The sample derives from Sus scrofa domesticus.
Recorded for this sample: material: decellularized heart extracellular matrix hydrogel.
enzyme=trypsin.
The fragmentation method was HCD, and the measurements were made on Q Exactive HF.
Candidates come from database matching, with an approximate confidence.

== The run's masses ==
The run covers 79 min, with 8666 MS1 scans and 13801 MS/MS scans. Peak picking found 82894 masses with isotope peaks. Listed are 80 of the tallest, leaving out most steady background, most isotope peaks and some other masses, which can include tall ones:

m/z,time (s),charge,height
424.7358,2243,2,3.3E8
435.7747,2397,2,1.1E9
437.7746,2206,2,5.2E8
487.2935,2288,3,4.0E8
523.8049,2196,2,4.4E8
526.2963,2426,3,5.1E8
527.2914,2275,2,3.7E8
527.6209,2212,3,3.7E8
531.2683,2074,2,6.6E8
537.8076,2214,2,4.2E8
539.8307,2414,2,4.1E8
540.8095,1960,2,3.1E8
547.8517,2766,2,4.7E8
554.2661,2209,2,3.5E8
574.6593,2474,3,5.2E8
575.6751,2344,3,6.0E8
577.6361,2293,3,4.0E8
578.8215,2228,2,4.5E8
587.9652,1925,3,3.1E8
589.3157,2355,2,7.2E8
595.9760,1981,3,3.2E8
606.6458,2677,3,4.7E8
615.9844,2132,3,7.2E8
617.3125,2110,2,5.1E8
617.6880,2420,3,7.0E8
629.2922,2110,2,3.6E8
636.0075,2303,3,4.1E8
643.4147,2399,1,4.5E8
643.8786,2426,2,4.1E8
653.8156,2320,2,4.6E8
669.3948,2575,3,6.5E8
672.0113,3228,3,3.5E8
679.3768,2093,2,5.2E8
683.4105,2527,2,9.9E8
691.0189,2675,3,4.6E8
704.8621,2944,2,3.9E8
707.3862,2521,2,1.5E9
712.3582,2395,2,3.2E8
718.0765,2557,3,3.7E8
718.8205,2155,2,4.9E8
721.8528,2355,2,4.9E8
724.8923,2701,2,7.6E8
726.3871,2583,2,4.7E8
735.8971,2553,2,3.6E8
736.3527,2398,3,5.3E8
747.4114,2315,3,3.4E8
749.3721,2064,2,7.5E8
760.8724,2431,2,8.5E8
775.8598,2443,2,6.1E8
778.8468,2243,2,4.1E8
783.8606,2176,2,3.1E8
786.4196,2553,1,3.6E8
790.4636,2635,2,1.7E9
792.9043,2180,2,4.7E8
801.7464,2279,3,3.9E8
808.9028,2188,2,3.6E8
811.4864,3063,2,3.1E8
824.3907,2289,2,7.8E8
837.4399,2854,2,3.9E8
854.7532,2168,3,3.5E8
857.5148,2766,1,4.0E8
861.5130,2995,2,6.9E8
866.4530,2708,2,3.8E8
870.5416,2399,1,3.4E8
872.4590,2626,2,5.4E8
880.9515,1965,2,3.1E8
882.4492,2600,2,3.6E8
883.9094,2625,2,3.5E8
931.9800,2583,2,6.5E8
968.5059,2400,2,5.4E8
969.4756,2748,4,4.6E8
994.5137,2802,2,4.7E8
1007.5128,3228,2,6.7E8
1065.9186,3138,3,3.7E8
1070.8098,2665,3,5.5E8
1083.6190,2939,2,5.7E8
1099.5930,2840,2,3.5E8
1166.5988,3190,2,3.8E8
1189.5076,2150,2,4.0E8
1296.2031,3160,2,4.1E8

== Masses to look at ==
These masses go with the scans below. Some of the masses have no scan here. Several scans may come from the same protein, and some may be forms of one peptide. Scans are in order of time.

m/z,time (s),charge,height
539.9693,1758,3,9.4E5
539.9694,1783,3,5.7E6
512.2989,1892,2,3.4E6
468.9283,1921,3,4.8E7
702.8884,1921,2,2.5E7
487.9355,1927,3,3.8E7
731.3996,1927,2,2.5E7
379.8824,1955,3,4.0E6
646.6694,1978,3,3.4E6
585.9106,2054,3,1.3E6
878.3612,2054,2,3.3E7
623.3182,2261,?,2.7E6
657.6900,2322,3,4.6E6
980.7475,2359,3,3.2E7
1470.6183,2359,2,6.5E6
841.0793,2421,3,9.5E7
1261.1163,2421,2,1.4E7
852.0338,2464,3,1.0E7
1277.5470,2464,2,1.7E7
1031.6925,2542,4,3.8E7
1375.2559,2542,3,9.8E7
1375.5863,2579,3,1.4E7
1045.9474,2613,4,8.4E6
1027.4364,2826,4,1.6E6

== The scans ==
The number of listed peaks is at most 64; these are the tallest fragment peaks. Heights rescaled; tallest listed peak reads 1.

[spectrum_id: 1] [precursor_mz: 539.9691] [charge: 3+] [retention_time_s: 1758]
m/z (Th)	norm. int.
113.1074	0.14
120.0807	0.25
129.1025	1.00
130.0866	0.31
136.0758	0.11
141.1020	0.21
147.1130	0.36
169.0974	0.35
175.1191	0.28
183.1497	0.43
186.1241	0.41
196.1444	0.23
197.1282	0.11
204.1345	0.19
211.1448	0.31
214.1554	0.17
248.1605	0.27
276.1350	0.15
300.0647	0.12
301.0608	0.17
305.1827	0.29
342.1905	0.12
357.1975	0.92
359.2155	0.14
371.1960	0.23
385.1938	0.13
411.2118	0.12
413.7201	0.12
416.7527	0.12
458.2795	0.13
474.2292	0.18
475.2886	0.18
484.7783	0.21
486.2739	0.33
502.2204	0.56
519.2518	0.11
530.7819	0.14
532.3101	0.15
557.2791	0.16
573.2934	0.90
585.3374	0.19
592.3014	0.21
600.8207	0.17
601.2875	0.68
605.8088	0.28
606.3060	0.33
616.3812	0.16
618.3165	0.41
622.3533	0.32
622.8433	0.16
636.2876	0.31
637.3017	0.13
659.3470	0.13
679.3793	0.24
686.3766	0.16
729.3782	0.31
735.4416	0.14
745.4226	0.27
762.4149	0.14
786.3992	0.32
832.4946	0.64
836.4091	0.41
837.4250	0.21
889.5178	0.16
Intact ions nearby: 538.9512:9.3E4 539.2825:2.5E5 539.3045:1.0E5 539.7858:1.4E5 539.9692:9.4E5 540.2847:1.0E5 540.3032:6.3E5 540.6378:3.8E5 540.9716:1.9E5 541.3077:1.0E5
Best candidate: RGQC(+57.02)VK(+57.02)PLFGAVTK (90%)
Fragment annotation: 147.1130: y1; 248.1605: y2; 475.2886: y5; 622.3533: y6; 735.4416: y7; 832.4946: y8; 416.7527: y8^2; 342.1905: b3; 502.2204: b4; 601.2875: b5; 786.3992: b6; 600.8207: b10^2; 129.1025: y1-18; 130.0866: y1-17; 359.2155: y7-18^2; 385.1938: b6-17^2; 592.3014: b10-17^2; 573.2934: a5; 276.1350: internal-FGA; 486.2739: internal-PLFGA; 585.3374: internal-PLFGAV; 120.0807: Imm-F

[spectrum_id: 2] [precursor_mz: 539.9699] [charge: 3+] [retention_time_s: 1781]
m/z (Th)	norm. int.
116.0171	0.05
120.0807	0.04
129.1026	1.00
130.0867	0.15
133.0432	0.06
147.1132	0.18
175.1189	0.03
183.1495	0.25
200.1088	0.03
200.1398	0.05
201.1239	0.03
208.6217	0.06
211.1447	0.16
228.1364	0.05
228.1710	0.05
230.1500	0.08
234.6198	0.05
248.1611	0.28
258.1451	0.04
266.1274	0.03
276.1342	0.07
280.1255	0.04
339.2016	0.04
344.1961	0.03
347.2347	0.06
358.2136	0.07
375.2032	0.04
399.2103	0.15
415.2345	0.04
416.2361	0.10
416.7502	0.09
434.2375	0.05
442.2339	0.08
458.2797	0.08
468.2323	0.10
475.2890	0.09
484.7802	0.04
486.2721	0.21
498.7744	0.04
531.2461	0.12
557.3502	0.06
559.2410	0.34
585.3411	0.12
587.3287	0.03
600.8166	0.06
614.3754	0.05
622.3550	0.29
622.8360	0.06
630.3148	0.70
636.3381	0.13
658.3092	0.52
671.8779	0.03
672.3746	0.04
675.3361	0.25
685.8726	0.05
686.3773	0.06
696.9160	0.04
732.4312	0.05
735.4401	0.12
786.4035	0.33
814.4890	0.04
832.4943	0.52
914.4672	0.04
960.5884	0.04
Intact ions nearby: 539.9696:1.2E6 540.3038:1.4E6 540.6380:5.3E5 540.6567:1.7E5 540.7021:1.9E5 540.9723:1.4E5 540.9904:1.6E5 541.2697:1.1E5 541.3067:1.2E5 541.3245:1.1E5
Same precursor as scan 1 and at about the same time. A modification may sit on another residue here, which would move the fragments between the two sites. Recurring here: that scan's b10^2, y1, y2, y5, y6, y7, y8 and y8^2.
Best candidate: (+57.02)-RGQC(+57.02)VKPLFGAVTK (70%)
Fragment annotation: 147.1132: y1; 248.1611: y2; 475.2890: y5; 622.3550: y6; 735.4401: y7; 832.4943: y8; 416.7502: y8^2; 960.5884: y9; 399.2103: b3; 200.1088: b3^2; 559.2410: b4; 280.1255: b4^2; 658.3092: b5; 786.4035: b6; 442.2339: b7^2; 498.7744: b8^2; 600.8166: b10^2; 636.3381: b11^2; 685.8726: b12^2; 129.1026: y1-18; 130.0867: y1-17; 230.1500: y2-18; 201.1239: y4-17^2; 814.4890: y8-18; 531.2461: a4; 630.3148: a5; 183.1495: internal-PL-28; 211.1447: internal-PL; 228.1364: internal-GAV; 228.1710: internal-VK; 276.1342: internal-FGA; 358.2136: internal-PLF; 375.2032: internal-FGAV; 415.2345: internal-PLFG; 486.2721: internal-PLFGA; 585.3411: internal-PLFGAV; 120.0807: Imm-F; 133.0432: Imm-C(cam); 686.3773: b12^2 isotope

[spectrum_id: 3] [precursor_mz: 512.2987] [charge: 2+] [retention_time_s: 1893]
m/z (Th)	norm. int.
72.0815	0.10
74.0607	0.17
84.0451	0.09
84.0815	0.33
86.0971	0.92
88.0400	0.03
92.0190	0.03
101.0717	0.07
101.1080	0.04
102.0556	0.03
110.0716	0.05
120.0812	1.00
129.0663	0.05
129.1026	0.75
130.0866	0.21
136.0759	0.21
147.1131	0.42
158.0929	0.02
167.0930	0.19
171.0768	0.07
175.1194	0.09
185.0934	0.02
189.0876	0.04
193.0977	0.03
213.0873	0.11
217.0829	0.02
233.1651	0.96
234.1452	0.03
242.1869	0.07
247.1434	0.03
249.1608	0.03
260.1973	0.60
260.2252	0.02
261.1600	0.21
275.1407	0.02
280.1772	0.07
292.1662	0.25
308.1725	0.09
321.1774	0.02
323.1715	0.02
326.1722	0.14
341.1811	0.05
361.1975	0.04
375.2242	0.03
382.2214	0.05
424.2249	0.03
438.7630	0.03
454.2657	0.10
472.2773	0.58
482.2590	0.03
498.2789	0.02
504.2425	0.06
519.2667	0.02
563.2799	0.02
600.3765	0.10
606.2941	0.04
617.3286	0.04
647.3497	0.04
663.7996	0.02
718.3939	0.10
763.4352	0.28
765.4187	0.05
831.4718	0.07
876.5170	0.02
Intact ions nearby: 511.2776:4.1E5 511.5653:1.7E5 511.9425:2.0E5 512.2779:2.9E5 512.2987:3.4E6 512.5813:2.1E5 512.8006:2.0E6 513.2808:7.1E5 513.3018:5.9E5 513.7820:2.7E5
Best candidate: FIYKPDLK (99%)
Fragment annotation: 147.1131: y1; 260.1973: y2; 375.2242: y3; 472.2773: y4; 600.3765: y5; 763.4352: y6; 382.2214: y6^2; 876.5170: y7; 438.7630: y7^2; 261.1600: b2; 424.2249: b3; 129.1026: y1-18; 130.0866: y1-17; 242.1869: y2-18; 454.2657: y4-18; 233.1651: a2; 185.0934: internal-PD-28; 213.0873: internal-PD; 292.1662: internal-YK; 326.1722: internal-PDL; 341.1811: internal-KPD; 504.2425: internal-YKPD; 84.0815: Imm-K-17; 86.0971: Imm-L/I; 88.0400: Imm-D; 101.1080: Imm-K; 120.0812: Imm-F; 136.0759: Imm-Y

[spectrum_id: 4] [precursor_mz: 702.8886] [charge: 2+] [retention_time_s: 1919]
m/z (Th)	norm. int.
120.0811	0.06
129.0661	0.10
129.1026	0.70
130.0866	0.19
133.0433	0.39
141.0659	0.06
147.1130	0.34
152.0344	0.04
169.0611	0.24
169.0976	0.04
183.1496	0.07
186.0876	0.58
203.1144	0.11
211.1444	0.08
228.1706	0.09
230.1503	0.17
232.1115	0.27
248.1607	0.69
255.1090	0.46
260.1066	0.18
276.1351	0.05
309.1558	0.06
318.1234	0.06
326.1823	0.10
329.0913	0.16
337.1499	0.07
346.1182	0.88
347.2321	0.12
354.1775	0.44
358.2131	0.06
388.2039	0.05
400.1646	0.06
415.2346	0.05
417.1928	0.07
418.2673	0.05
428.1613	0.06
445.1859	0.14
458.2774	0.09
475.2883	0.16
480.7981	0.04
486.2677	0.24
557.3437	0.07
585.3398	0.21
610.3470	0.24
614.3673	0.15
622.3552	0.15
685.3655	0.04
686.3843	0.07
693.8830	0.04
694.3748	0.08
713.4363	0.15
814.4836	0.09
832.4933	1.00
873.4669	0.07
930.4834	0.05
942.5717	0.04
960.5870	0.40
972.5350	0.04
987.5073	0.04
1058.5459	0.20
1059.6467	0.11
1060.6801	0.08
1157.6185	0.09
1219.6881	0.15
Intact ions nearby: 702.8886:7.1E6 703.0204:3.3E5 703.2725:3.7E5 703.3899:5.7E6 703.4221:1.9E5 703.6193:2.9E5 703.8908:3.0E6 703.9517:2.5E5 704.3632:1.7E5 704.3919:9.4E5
Compared with scan 1, the neutral mass is about 213.12 Da lighter. Shared peaks include scan 1's y1, y2, y5, y6 and y8.
Best candidate: GQC(+57.02)VKPLFGAVTK (99%)
Fragment annotation: 147.1130: y1; 248.1607: y2; 347.2321: y3; 418.2673: y4; 475.2883: y5; 622.3552: y6; 832.4933: y8; 960.5870: y9; 480.7981: y9^2; 1219.6881: y11; 610.3470: y11^2; 186.0876: b2; 346.1182: b3; 445.1859: b4; 930.4834: b8; 987.5073: b9; 1058.5459: b10; 1157.6185: b11; 129.1026: y1-18; 130.0866: y1-17; 230.1503: y2-18; 814.4836: y8-18; 942.5717: y9-18; 169.0611: b2-17; 329.0913: b3-17; 428.1613: b4-17; 318.1234: a3; 417.1928: a4; 693.8830: prec-18^2; 694.3748: prec-17^2; 129.0661: internal-GA; 183.1496: internal-PL-28; 211.1444: internal-PL; 228.1706: internal-VK; 232.1115: internal-C(+57.02)V-28; 260.1066: internal-C(+57.02)V; 276.1351: internal-FGA; 358.2131: internal-PLF; 388.2039: internal-C(+57.02)VK; 415.2346: internal-PLFG; 486.2677: internal-PLFGA; 585.3398: internal-PLFGAV; 120.0811: Imm-F; 133.0433: Imm-C(cam)

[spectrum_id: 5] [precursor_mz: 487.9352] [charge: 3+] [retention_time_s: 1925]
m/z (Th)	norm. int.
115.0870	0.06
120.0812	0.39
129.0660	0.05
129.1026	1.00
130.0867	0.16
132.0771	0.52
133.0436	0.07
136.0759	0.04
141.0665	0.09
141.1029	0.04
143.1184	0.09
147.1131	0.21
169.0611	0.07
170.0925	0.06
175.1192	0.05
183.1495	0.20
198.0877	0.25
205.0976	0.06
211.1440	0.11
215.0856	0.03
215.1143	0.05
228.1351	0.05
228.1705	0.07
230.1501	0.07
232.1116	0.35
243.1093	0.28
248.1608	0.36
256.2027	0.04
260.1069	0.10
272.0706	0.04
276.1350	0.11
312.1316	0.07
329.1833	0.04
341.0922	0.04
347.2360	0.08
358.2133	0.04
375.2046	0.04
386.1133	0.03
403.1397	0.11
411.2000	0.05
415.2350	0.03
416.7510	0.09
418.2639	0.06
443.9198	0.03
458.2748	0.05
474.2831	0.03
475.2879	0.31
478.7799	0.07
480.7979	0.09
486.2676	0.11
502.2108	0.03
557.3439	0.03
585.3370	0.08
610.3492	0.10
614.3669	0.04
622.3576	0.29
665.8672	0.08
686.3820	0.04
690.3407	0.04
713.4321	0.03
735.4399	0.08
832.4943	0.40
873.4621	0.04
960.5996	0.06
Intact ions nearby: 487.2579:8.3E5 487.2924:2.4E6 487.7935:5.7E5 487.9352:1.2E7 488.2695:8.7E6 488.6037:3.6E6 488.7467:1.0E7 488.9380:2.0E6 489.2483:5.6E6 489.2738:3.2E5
Against scan 4, the neutral mass is about 57.02 Da heavier. Recurring here: that scan's y1, y2, y4, y5, y6, y8, y9^2 and y11^2. Shifted by that mass: that scan's b2 to 243.1093, b3 to 403.1397, b4 to 502.2108.
Best candidate: (+57.02)-GQC(+57.02)VKPLFGAVTK (70%)
Fragment annotation: 147.1131: y1; 248.1608: y2; 418.2639: y4; 475.2879: y5; 622.3576: y6; 735.4399: y7; 832.4943: y8; 416.7510: y8^2; 480.7979: y9^2; 610.3492: y11^2; 243.1093: b2; 403.1397: b3; 502.2108: b4; 129.1026: y1-18; 130.0867: y1-17; 230.1501: y2-18; 665.8672: y12-17^2; 386.1133: b3-17; 215.1143: a2; 129.0660: internal-GA; 183.1495: internal-PL-28; 205.0976: internal-FG; 211.1440: internal-PL; 228.1351: internal-GAV; 228.1705: internal-VK; 232.1116: internal-C(+57.02)V-28; 260.1069: internal-C(+57.02)V; 276.1350: internal-FGA; 329.1833: internal-GAVT; 358.2133: internal-PLF; 375.2046: internal-FGAV; 415.2350: internal-PLFG; 585.3370: internal-PLFGAV; 120.0812: Imm-F; 133.0436: Imm-C(cam)

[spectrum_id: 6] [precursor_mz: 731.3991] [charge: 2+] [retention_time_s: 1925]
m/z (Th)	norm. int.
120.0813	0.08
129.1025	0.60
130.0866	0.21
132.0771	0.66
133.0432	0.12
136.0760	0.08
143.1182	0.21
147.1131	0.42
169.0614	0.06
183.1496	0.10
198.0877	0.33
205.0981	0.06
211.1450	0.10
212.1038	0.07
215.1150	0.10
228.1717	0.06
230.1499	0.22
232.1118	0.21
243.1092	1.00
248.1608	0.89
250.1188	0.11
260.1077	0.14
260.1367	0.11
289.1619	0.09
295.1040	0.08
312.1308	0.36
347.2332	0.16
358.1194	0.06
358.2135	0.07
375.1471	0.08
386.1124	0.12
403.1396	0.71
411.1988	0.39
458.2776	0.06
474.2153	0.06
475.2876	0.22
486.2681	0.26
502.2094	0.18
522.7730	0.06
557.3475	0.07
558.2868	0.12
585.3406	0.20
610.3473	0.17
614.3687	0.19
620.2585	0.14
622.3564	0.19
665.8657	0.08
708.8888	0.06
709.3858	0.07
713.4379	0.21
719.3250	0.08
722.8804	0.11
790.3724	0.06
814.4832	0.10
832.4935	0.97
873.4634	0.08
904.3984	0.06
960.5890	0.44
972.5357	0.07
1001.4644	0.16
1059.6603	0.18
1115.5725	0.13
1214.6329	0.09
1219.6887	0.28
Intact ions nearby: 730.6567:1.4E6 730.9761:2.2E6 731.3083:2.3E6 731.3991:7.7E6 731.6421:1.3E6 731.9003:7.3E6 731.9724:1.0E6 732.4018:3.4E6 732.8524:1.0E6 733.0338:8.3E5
Against scan 4, the neutral mass is about 57.02 Da heavier. Shared peaks include that scan's y2, y3, y5, y6, y8, y9, y11 and y11^2. Shifted by that mass: scan 4's b2 to 243.1092, b3 to 403.1396, b4 to 502.2094, b10 to 1115.5725, b11 to 1214.6329.
Best candidate: (+57.02)-GQC(+57.02)VKPLFGAVTK (70%)
Fragment annotation: 147.1131: y1; 248.1608: y2; 347.2332: y3; 475.2876: y5; 622.3564: y6; 832.4935: y8; 960.5890: y9; 1059.6603: y10; 1219.6887: y11; 610.3473: y11^2; 243.1092: b2; 403.1396: b3; 502.2094: b4; 522.7730: b9^2; 1115.5725: b10; 558.2868: b10^2; 1214.6329: b11; 129.1025: y1-18; 130.0866: y1-17; 230.1499: y2-18; 814.4832: y8-18; 665.8657: y12-17^2; 386.1124: b3-17; 215.1150: a2; 375.1471: a3; 474.2153: a4; 722.8804: prec-17^2; 183.1496: internal-PL-28; 205.0981: internal-FG; 211.1450: internal-PL; 228.1717: internal-VK; 232.1118: internal-C(+57.02)V-28; 260.1077: internal-C(+57.02)V; 358.2135: internal-PLF; 486.2681: internal-PLFGA; 585.3406: internal-PLFGAV; 120.0813: Imm-F; 133.0432: Imm-C(cam)

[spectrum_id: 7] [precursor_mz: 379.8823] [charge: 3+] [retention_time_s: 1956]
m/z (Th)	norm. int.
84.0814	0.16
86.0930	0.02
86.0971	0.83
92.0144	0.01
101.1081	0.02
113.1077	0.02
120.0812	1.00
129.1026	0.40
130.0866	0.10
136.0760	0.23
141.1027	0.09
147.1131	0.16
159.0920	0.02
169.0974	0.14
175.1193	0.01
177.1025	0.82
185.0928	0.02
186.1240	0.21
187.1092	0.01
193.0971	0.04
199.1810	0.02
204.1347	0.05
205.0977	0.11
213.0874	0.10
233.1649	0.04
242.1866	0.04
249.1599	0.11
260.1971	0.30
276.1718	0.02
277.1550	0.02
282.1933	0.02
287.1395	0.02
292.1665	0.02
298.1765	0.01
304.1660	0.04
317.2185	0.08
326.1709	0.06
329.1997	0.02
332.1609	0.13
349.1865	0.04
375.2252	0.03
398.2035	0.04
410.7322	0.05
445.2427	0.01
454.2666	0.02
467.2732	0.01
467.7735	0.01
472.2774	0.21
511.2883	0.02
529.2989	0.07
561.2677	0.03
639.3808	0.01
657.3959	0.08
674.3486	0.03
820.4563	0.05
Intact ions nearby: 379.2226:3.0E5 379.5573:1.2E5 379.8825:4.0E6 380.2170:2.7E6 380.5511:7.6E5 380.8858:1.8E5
Compared with scan 3, this peptide measures about 114.04 Da heavier. Shared peaks include that scan's y1, y2, y3 and y4.
Best candidate: GFIYK(+57.02)PDLK (75%)
Fragment annotation: 147.1131: y1; 260.1971: y2; 375.2252: y3; 472.2774: y4; 657.3959: y5; 329.1997: y5^2; 820.4563: y6; 410.7322: y6^2; 467.2732: y7^2; 205.0977: b2; 129.1026: y1-18; 130.0866: y1-17; 242.1866: y2-18; 454.2666: y4-18; 639.3808: y5-18; 177.1025: a2; 185.0928: internal-PD-28; 213.0874: internal-PD; 249.1599: internal-IY-28; 277.1550: internal-IY; 326.1709: internal-PDL; 349.1865: internal-YK(+57.02); 398.2035: internal-K(+57.02)PD; 511.2883: internal-K(+57.02)PDL; 561.2677: internal-YK(+57.02)PD; 84.0814: Imm-K-17; 86.0971: Imm-L/I; 101.1081: Imm-K; 120.0812: Imm-F; 136.0760: Imm-Y; 467.7735: y7^2 isotope

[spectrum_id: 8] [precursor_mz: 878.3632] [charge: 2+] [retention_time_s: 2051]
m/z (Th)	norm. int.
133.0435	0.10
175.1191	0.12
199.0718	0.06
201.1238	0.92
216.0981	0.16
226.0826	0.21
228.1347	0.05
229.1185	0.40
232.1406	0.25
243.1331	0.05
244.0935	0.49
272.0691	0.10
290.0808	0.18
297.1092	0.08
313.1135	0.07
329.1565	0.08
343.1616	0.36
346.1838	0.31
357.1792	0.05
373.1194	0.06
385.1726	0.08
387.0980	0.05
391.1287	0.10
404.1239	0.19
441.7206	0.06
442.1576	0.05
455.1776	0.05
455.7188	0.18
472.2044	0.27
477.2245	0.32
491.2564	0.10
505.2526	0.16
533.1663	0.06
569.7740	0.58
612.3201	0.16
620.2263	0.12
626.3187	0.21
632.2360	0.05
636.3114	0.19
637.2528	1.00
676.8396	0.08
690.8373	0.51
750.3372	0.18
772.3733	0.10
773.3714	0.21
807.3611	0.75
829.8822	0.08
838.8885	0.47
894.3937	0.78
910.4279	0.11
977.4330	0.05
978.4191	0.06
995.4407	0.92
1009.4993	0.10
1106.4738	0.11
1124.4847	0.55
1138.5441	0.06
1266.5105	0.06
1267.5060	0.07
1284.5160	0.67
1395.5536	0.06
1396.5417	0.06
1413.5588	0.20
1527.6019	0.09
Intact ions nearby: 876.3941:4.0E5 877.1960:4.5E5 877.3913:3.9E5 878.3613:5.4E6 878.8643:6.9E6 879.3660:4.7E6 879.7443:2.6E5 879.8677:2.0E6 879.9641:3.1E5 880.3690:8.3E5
Best candidate: DINEC(+57.02)ETSGIC(+57.02)MNGR (99%)
Fragment annotation: 175.1191: y1; 232.1406: y2; 346.1838: y3; 477.2245: y4; 637.2528: y5; 750.3372: y6; 807.3611: y7; 894.3937: y8; 995.4407: y9; 1124.4847: y10; 1284.5160: y11; 1413.5588: y12; 1527.6019: y13; 229.1185: b2; 343.1616: b3; 472.2044: b4; 632.2360: b5; 329.1565: y3-17; 620.2263: y5-17; 977.4330: y9-18; 978.4191: y9-17; 1106.4738: y10-18; 1266.5105: y11-18; 1395.5536: y12-18; 1396.5417: y12-17; 455.1776: b4-17; 201.1238: a2; 216.0981: internal-NE-28; 226.0826: internal-NE-18; 228.1347: internal-IN; 244.0935: internal-NE; 272.0691: internal-EC(+57.02)-18; 290.0808: internal-EC(+57.02); 357.1792: internal-INE; 373.1194: internal-C(+57.02)ET-18; 391.1287: internal-C(+57.02)ET; 404.1239: internal-NEC(+57.02); 533.1663: internal-NEC(+57.02)E; 133.0435: Imm-C(cam); 1267.5060: y11-18 isotope

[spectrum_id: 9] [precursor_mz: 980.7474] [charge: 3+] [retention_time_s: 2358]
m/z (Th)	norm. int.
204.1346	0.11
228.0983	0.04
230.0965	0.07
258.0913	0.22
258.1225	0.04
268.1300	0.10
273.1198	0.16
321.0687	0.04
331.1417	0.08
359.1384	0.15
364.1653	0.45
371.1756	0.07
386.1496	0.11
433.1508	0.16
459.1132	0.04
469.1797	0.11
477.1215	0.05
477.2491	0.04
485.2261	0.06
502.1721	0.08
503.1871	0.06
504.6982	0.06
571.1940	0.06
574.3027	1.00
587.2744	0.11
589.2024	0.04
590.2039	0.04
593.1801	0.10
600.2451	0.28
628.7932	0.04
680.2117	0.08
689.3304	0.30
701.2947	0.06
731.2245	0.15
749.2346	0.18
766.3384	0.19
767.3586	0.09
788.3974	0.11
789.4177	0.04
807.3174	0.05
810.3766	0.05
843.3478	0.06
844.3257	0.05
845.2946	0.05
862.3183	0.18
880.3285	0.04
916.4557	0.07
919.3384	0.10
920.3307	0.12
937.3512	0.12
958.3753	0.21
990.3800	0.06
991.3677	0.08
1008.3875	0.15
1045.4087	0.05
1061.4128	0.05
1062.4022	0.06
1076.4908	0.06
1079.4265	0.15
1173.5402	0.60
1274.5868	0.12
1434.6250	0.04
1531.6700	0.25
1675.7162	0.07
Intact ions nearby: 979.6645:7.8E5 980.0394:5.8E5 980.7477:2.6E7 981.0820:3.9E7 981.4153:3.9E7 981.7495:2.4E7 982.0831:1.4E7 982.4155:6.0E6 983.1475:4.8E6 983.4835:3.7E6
Best candidate: (+57.02)-SQC(+57.02)C(+57.02)SSLGAAWGSPC(+57.02)TPC(+57.02)QVDPIC(+57.02)GK (70%)
Fragment annotation: 204.1346: y2; 364.1653: y3; 477.2491: y4; 574.3027: y5; 689.3304: y6; 788.3974: y7; 916.4557: y8; 1076.4908: y9; 1173.5402: y10; 587.2744: y10^2; 1274.5868: y11; 1434.6250: y12; 1531.6700: y13; 766.3384: y13^2; 1675.7162: y15; 273.1198: b2; 433.1508: b3; 593.1801: b4; 680.2117: b5; 880.3285: b7; 937.3512: b8; 1008.3875: b9; 1079.4265: b10; 628.7932: y11-18^2; 749.2346: b6-18; 862.3183: b7-18; 919.3384: b8-18; 920.3307: b8-17; 990.3800: b9-18; 991.3677: b9-17; 1061.4128: b10-18; 1062.4022: b10-17; 230.0965: internal-PC(+57.02)-28; 258.0913: internal-PC(+57.02); 258.1225: internal-AW; 321.0687: internal-C(+57.02)C(+57.02); 331.1417: internal-WGS; 359.1384: internal-PC(+57.02)T; 371.1756: internal-PIC(+57.02); 386.1496: internal-PC(+57.02)Q; 600.2451: internal-PC(+57.02)QVD

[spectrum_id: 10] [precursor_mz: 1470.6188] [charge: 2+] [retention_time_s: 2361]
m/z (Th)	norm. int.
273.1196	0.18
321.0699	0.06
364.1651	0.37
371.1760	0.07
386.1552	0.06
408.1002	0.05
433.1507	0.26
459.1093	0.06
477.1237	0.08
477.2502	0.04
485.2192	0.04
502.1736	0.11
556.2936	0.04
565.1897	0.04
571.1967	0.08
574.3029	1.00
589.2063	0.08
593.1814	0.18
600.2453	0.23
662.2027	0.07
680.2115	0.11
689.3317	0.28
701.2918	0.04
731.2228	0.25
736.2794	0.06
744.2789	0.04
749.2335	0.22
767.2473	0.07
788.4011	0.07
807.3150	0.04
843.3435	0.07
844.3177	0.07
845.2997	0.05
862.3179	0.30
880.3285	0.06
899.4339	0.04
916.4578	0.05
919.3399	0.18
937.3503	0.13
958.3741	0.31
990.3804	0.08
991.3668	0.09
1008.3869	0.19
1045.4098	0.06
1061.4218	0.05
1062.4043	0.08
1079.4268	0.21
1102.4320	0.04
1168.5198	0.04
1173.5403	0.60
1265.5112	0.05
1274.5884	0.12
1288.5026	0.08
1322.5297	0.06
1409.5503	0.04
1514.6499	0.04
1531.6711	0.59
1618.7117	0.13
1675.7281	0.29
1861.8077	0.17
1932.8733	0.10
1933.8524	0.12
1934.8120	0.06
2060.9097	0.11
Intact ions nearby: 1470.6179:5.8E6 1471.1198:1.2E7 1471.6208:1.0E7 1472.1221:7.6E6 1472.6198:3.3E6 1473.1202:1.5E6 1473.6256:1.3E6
Best candidate: (+57.02)-SQC(+57.02)C(+57.02)SSLGAAWGSPC(+57.02)TPC(+57.02)QVDPIC(+57.02)GK (75%)
Fragment annotation: 364.1651: y3; 477.2502: y4; 574.3029: y5; 689.3317: y6; 788.4011: y7; 916.4578: y8; 1173.5403: y10; 1274.5884: y11; 1531.6711: y13; 1618.7117: y14; 1675.7281: y15; 1861.8077: y16; 2060.9097: y19; 273.1196: b2; 433.1507: b3; 593.1814: b4; 680.2115: b5; 767.2473: b6; 880.3285: b7; 937.3503: b8; 1008.3869: b9; 1079.4268: b10; 1265.5112: b11; 1322.5297: b12; 1409.5503: b13; 899.4339: y8-17; 1514.6499: y13-17; 662.2027: b5-18; 749.2335: b6-18; 862.3179: b7-18; 919.3399: b8-18; 990.3804: b9-18; 991.3668: b9-17; 1061.4218: b10-18; 1062.4043: b10-17; 565.1897: a4; 321.0699: internal-C(+57.02)C(+57.02); 371.1760: internal-PIC(+57.02); 408.1002: internal-C(+57.02)C(+57.02)S; 485.2192: internal-PC(+57.02)QV; 600.2453: internal-PC(+57.02)QVD; 744.2789: internal-PC(+57.02)TPC(+57.02)Q

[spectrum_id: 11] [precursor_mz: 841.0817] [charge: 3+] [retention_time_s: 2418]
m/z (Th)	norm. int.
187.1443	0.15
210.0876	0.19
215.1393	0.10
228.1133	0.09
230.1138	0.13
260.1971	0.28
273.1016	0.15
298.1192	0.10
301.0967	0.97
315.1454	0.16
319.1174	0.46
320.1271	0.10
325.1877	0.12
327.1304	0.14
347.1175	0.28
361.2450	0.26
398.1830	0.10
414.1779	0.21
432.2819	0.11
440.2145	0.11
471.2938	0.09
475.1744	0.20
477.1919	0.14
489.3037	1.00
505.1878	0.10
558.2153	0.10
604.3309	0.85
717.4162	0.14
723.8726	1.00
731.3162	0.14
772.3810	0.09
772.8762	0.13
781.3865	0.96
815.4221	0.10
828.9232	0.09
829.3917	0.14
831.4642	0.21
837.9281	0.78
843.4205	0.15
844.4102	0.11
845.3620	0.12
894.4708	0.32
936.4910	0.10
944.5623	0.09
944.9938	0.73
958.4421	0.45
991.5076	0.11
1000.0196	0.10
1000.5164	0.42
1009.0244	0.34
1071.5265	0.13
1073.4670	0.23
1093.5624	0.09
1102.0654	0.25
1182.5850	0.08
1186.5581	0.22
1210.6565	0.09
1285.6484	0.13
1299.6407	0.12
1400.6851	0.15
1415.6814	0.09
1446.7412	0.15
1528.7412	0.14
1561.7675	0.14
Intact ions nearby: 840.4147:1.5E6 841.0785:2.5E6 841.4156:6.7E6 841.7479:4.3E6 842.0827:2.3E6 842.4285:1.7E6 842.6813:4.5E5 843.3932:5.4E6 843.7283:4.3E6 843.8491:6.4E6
Best candidate: GTC(+57.02)WQTIIDGRC(+57.02)EININ(+0.98)GATLK (99%)
Fragment annotation: 260.1971: y2; 361.2450: y3; 432.2819: y4; 489.3037: y5; 604.3309: y6; 717.4162: y7; 831.4642: y8; 1446.7412: y13; 723.8726: y13^2; 1561.7675: y14; 781.3865: y14^2; 837.9281: y15^2; 894.4708: y16^2; 944.9938: y17^2; 1009.0244: y18^2; 1102.0654: y19^2; 505.1878: b4; 471.2938: y5-18; 772.3810: y14-18^2; 772.8762: y14-17^2; 828.9232: y15-18^2; 1000.0196: y18-18^2; 1000.5164: y18-17^2; 301.0967: b3-18; 477.1919: a4; 187.1443: internal-TI-28; 215.1393: internal-TI; 230.1138: internal-QT; 315.1454: internal-WQ; 347.1175: internal-C(+57.02)W; 475.1744: internal-C(+57.02)WQ

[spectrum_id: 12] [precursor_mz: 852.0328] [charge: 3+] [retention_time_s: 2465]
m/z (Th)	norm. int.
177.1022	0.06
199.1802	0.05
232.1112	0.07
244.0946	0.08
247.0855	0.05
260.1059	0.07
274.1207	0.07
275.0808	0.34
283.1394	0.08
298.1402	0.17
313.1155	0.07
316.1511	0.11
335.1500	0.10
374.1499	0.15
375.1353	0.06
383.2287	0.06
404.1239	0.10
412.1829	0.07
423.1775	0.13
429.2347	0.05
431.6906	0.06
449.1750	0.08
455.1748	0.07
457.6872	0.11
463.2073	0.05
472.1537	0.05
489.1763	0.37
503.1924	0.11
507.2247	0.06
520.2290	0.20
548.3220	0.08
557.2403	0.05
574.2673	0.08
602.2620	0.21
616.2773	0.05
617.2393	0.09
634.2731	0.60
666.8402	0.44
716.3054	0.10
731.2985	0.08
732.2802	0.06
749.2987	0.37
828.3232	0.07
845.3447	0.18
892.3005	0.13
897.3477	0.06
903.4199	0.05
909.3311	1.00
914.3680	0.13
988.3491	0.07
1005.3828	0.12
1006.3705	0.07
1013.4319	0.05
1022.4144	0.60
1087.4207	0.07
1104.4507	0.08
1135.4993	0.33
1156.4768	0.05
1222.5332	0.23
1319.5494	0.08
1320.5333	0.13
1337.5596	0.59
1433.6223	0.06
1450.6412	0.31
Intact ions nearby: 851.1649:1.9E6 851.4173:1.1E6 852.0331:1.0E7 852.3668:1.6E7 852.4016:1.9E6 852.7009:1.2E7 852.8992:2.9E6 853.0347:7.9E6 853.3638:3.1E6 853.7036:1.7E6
Best candidate: NC(+57.02)VDINEC(+57.02)VLN(+0.98)SLLC(+57.02)DNGQC(+57.02)R (99%)
Fragment annotation: 335.1500: y2; 463.2073: y3; 232.1112: y3^2; 520.2290: y4; 634.2731: y5; 749.2987: y6; 909.3311: y7; 1022.4144: y8; 1135.4993: y9; 1222.5332: y10; 1337.5596: y11; 1450.6412: y12; 275.0808: b2; 374.1499: b3; 489.1763: b4; 602.2620: b5; 716.3054: b6; 845.3447: b7; 1005.3828: b8; 1104.4507: b9; 732.2802: y6-17; 892.3005: y7-17; 503.1924: y8-17^2; 1319.5494: y11-18; 1320.5333: y11-17; 1433.6223: y12-17; 472.1537: b4-17; 828.3232: b7-17; 988.3491: b8-17; 1087.4207: b9-17; 247.0855: a2; 574.2673: a5; 244.0946: internal-NE; 260.1059: internal-C(+57.02)V; 274.1207: internal-LC(+57.02); 298.1402: internal-LN(+0.98)S-18; 316.1511: internal-LN(+0.98)S; 375.1353: internal-C(+57.02)VD; 404.1239: internal-NEC(+57.02); 429.2347: internal-LN(+0.98)SL

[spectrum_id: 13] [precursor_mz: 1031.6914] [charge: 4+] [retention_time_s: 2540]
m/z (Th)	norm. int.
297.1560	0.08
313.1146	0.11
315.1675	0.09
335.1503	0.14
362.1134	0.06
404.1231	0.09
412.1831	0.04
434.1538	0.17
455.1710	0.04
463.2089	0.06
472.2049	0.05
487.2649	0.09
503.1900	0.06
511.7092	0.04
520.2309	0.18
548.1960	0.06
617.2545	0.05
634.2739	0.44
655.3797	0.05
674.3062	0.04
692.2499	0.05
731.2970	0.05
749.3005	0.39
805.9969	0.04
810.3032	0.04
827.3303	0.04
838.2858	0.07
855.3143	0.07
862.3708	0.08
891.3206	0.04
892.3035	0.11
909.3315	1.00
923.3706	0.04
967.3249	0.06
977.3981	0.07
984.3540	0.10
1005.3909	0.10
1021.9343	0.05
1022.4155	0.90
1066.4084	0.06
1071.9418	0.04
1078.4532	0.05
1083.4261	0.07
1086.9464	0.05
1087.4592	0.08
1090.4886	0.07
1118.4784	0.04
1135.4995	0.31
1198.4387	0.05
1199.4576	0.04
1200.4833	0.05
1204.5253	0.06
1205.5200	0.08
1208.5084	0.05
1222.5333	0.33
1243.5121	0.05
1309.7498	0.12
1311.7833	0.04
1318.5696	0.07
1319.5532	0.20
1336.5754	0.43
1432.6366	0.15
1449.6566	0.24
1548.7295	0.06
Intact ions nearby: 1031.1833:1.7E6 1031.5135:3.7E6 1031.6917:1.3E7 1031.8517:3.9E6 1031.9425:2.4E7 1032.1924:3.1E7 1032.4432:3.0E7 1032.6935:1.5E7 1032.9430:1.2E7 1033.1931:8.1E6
Against scan 12, the neutral mass is about 1569.66 Da heavier. Shared peaks include that scan's y3, y4, y5, y6, y7, y8, y9 and y10.
Best candidate: C(+57.02)IC(+57.02)NSGYEVDSTGKNC(+57.02)VDINEC(+57.02)VLNSLLC(+57.02)DNGQC(+57.02)R (99%)
Fragment annotation: 335.1503: y2; 463.2089: y3; 520.2309: y4; 634.2739: y5; 749.3005: y6; 909.3315: y7; 455.1710: y7^2; 1022.4155: y8; 511.7092: y8^2; 1135.4995: y9; 1222.5333: y10; 1336.5754: y11; 1449.6566: y12; 1548.7295: y13; 1090.4886: y18^2; 434.1538: b3; 548.1960: b4; 692.2499: b6; 855.3143: b7; 984.3540: b8; 1083.4261: b9; 923.3706: b16^2; 1086.9464: b19^2; 1208.5084: b21^2; 731.2970: y6-18; 891.3206: y7-18; 892.3035: y7-17; 1005.3909: y8-17; 1118.4784: y9-17; 1204.5253: y10-18; 1318.5696: y11-18; 1319.5532: y11-17; 1432.6366: y12-17; 838.2858: b7-17; 967.3249: b8-17; 1066.4084: b9-17; 297.1560: internal-LNS-18; 315.1675: internal-LNS; 362.1134: internal-C(+57.02)NS; 404.1231: internal-NEC(+57.02); 472.2049: internal-DINE; 503.1900: internal-NEC(+57.02)V; 1205.5200: y10-18 isotope

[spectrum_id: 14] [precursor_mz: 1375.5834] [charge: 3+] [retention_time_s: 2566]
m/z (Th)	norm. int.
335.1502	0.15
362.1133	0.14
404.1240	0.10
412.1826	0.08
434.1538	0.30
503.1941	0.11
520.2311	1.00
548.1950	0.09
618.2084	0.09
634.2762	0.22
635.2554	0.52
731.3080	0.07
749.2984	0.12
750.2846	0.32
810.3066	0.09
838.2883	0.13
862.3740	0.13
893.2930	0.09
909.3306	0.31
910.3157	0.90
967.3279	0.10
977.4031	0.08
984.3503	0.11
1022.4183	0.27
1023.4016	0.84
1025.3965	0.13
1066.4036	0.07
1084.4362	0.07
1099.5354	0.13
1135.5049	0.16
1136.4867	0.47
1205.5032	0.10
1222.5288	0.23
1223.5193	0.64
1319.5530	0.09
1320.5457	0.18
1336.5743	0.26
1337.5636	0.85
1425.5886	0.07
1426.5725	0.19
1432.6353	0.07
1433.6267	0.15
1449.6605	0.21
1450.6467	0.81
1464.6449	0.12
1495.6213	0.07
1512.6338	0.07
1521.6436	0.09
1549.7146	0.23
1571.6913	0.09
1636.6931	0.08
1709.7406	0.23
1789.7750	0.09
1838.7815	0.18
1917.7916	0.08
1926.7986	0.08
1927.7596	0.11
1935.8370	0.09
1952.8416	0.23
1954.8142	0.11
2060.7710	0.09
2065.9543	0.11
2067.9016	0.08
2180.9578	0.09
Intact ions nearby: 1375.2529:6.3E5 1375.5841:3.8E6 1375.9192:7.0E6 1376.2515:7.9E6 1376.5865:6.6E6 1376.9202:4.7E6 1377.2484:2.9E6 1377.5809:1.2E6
Compared with scan 13, the neutral mass is about 0.99 Da heavier. The peaks in common include scan 13's b3, b4, b8, y2 and y4. Moved by the same mass: scan 13's y5 to 635.2554, y6 to 750.2846, y7 to 910.3157, y8 to 1023.4016, y9 to 1136.4867.
Best candidate: C(+57.02)IC(+57.02)NSGYEVDSTGKNC(+57.02)VDINEC(+57.02)VLNSLLC(+57.02)DN(+0.98)GQC(+57.02)R (98%)
Fragment annotation: 335.1502: y2; 520.2311: y4; 635.2554: y5; 750.2846: y6; 910.3157: y7; 1023.4016: y8; 1136.4867: y9; 1223.5193: y10; 1337.5636: y11; 1450.6467: y12; 1549.7146: y13; 1709.7406: y14; 1838.7815: y15; 1952.8416: y16; 2180.9578: y18; 434.1538: b3; 548.1950: b4; 984.3503: b8; 893.2930: y7-17; 1205.5032: y10-18; 1319.5530: y11-18; 1320.5457: y11-17; 1432.6353: y12-18; 1433.6267: y12-17; 1917.7916: y33-17^2; 618.2084: b5-17; 838.2883: b7-17; 967.3279: b8-17; 1066.4036: b9-17; 1926.7986: b17-18; 1927.7596: b17-17; 362.1133: internal-C(+57.02)NS; 404.1240: internal-NEC(+57.02); 503.1941: internal-NEC(+57.02)V

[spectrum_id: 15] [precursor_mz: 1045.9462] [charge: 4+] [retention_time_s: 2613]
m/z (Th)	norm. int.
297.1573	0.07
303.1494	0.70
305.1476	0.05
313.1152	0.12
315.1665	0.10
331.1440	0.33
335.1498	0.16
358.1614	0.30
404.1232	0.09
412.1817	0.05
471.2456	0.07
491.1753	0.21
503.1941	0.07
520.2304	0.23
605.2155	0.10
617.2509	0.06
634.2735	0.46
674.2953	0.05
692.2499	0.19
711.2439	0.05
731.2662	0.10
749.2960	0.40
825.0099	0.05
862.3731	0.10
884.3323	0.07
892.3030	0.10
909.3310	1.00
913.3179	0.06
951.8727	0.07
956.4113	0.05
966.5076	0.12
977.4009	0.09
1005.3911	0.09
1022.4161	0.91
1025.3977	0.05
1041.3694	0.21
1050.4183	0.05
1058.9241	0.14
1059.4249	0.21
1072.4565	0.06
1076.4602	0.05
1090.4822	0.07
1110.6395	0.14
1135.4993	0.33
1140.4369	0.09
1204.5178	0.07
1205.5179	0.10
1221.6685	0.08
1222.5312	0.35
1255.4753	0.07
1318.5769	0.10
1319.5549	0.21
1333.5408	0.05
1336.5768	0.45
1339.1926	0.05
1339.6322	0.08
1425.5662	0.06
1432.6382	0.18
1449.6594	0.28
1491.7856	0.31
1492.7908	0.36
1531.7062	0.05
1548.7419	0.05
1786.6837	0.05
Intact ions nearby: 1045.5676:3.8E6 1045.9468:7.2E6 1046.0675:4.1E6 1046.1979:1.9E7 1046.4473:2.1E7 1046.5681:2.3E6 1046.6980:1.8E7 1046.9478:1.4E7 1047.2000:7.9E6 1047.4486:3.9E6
Relative to scan 13, the neutral mass is about 57.02 Da heavier. Shared peaks include scan 13's y6, y7, y8, y9, y10, y11, y12 and y18^2. Shifted by that mass, divided by the ion's charge: scan 13's b3 to 491.1753, b4 to 605.2155, b8 to 1041.3694, b9 to 1140.4369, b16^2 to 951.8727.
Best candidate: (+57.02)-C(+57.02)IC(+57.02)NSGYEVDSTGKNC(+57.02)VDINEC(+57.02)VLNSLLC(+57.02)DNGQC(+57.02)R (70%)
Fragment annotation: 335.1498: y2; 520.2304: y4; 634.2735: y5; 749.2960: y6; 909.3310: y7; 1022.4161: y8; 1135.4993: y9; 1222.5312: y10; 1336.5768: y11; 1449.6594: y12; 1090.4822: y18^2; 331.1440: b2; 491.1753: b3; 605.2155: b4; 692.2499: b5; 1041.3694: b8; 1140.4369: b9; 1255.4753: b10; 951.8727: b16^2; 1058.9241: b18^2; 617.2509: y5-17; 892.3030: y7-17; 1005.3911: y8-17; 1204.5178: y10-18; 1319.5549: y11-17; 1432.6382: y12-17; 1531.7062: y13-17; 731.2662: b6-18; 1050.4183: b18-17^2; 303.1494: a2; 297.1573: internal-LNS-18; 315.1665: internal-LNS; 404.1232: internal-NEC(+57.02); 503.1941: internal-NEC(+57.02)V; 1059.4249: b18^2 isotope; 1205.5179: y10-18 isotope

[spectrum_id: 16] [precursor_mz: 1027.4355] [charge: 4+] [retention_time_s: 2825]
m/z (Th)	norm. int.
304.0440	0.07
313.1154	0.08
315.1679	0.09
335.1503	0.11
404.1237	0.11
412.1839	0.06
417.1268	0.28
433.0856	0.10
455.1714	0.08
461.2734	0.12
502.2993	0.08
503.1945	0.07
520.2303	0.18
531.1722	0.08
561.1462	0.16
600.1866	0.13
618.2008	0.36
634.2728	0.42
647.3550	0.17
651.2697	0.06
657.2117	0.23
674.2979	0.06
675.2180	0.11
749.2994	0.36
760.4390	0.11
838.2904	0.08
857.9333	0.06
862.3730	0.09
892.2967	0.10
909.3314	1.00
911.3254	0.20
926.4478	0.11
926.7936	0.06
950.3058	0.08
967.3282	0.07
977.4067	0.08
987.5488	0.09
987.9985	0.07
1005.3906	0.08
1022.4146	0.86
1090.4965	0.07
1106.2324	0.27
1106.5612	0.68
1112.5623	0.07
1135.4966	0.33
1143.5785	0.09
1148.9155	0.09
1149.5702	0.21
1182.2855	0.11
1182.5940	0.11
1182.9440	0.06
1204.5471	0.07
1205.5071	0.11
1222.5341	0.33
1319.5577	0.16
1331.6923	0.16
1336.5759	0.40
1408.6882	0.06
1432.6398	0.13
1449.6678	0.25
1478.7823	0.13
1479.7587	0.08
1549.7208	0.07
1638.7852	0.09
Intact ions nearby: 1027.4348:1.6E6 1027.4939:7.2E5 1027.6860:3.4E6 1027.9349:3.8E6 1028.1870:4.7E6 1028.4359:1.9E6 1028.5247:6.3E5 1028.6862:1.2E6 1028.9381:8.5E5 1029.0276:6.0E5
Against scan 13, this peptide measures about 17.02 Da lighter. Shared peaks include that scan's y6, y7, y7^2, y8, y9, y10, y11 and y12. Moved by the same mass: that scan's b3 to 417.1268, b4 to 531.1722, b6 to 675.2180, b7 to 838.2904, b8 to 967.3282.
Best candidate: C(+39.99)IC(+57.02)NSGYEVDSTGKNC(+57.02)VDINEC(+57.02)VLNSLLC(+57.02)DNGQC(+57.02)R (75%)
Fragment annotation: 335.1503: y2; 520.2303: y4; 634.2728: y5; 749.2994: y6; 909.3314: y7; 455.1714: y7^2; 1022.4146: y8; 1135.4966: y9; 1222.5341: y10; 1336.5759: y11; 1449.6678: y12; 417.1268: b3; 531.1722: b4; 618.2008: b5; 675.2180: b6; 838.2904: b7; 967.3282: b8; 892.2967: y7-17; 1005.3906: y8-17; 1205.5071: y10-17; 1319.5577: y11-17; 1432.6398: y12-17; 600.1866: b5-18; 657.2117: b6-18; 950.3058: b8-17; 315.1679: internal-LNS; 404.1237: internal-NEC(+57.02); 503.1945: internal-NEC(+57.02)V

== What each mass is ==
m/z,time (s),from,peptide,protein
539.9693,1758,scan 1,RGQC(+57.02)VK(+57.02)PLFGAVTK,FBN1
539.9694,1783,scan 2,(+57.02)-RGQC(+57.02)VKPLFGAVTK (uncertain),"FBN1, if the peptide is right"
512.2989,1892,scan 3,FIYKPDLK,FBN1
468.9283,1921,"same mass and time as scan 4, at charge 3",GQC(+57.02)VKPLFGAVTK,FBN1
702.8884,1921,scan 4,GQC(+57.02)VKPLFGAVTK,FBN1
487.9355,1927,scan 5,(+57.02)-GQC(+57.02)VKPLFGAVTK (uncertain),"FBN1, if the peptide is right"
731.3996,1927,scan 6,(+57.02)-GQC(+57.02)VKPLFGAVTK (uncertain),"FBN1, if the peptide is right"
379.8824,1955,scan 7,GFIYK(+57.02)PDLK (uncertain),"FBN1, if the peptide is right"
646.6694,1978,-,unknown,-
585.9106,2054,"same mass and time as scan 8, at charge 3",DINEC(+57.02)ETSGIC(+57.02)MNGR,FBN1
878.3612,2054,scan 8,DINEC(+57.02)ETSGIC(+57.02)MNGR,FBN1
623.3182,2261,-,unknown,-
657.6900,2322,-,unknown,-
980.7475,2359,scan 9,(+57.02)-SQC(+57.02)C(+57.02)SSLGAAWGSPC(+57.02)TPC(+57.02)QVDPIC(+57.02)GK (uncertain),"FBN1, if the peptide is right"
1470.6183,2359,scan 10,(+57.02)-SQC(+57.02)C(+57.02)SSLGAAWGSPC(+57.02)TPC(+57.02)QVDPIC(+57.02)GK (uncertain),"FBN1, if the peptide is right"
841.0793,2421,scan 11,GTC(+57.02)WQTIIDGRC(+57.02)EININ(+0.98)GATLK,FBN1
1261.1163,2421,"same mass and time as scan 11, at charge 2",GTC(+57.02)WQTIIDGRC(+57.02)EININ(+0.98)GATLK,FBN1
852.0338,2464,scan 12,NC(+57.02)VDINEC(+57.02)VLN(+0.98)SLLC(+57.02)DNGQC(+57.02)R,FBN1
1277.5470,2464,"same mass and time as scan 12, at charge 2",NC(+57.02)VDINEC(+57.02)VLN(+0.98)SLLC(+57.02)DNGQC(+57.02)R,FBN1
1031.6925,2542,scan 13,C(+57.02)IC(+57.02)NSGYEVDSTGKNC(+57.02)VDINEC(+57.02)VLNSLLC(+57.02)DNGQC(+57.02)R,FBN1
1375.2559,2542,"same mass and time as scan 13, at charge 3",C(+57.02)IC(+57.02)NSGYEVDSTGKNC(+57.02)VDINEC(+57.02)VLNSLLC(+57.02)DNGQC(+57.02)R,FBN1
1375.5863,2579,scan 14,C(+57.02)IC(+57.02)NSGYEVDSTGKNC(+57.02)VDINEC(+57.02)VLNSLLC(+57.02)DN(+0.98)GQC(+57.02)R,FBN1
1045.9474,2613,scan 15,(+57.02)-C(+57.02)IC(+57.02)NSGYEVDSTGKNC(+57.02)VDINEC(+57.02)VLNSLLC(+57.02)DNGQC(+57.02)R (uncertain),"FBN1, if the peptide is right"
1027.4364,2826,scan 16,C(+39.99)IC(+57.02)NSGYEVDSTGKNC(+57.02)VDINEC(+57.02)VLNSLLC(+57.02)DNGQC(+57.02)R (uncertain),"FBN1, if the peptide is right"

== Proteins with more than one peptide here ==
- Scans 1, 3, 4, 8, 11, 12, 13 and 14: 7 peptides of Fibrillin-1 (FBN1, Q9TV36). These scans cover residues 613-627, 667-680, 748-782, 796-803 and 851-872 of its 2871 residues. Scans 2, 5, 6, 7, 9, 10, 15 and 16 may belong here too.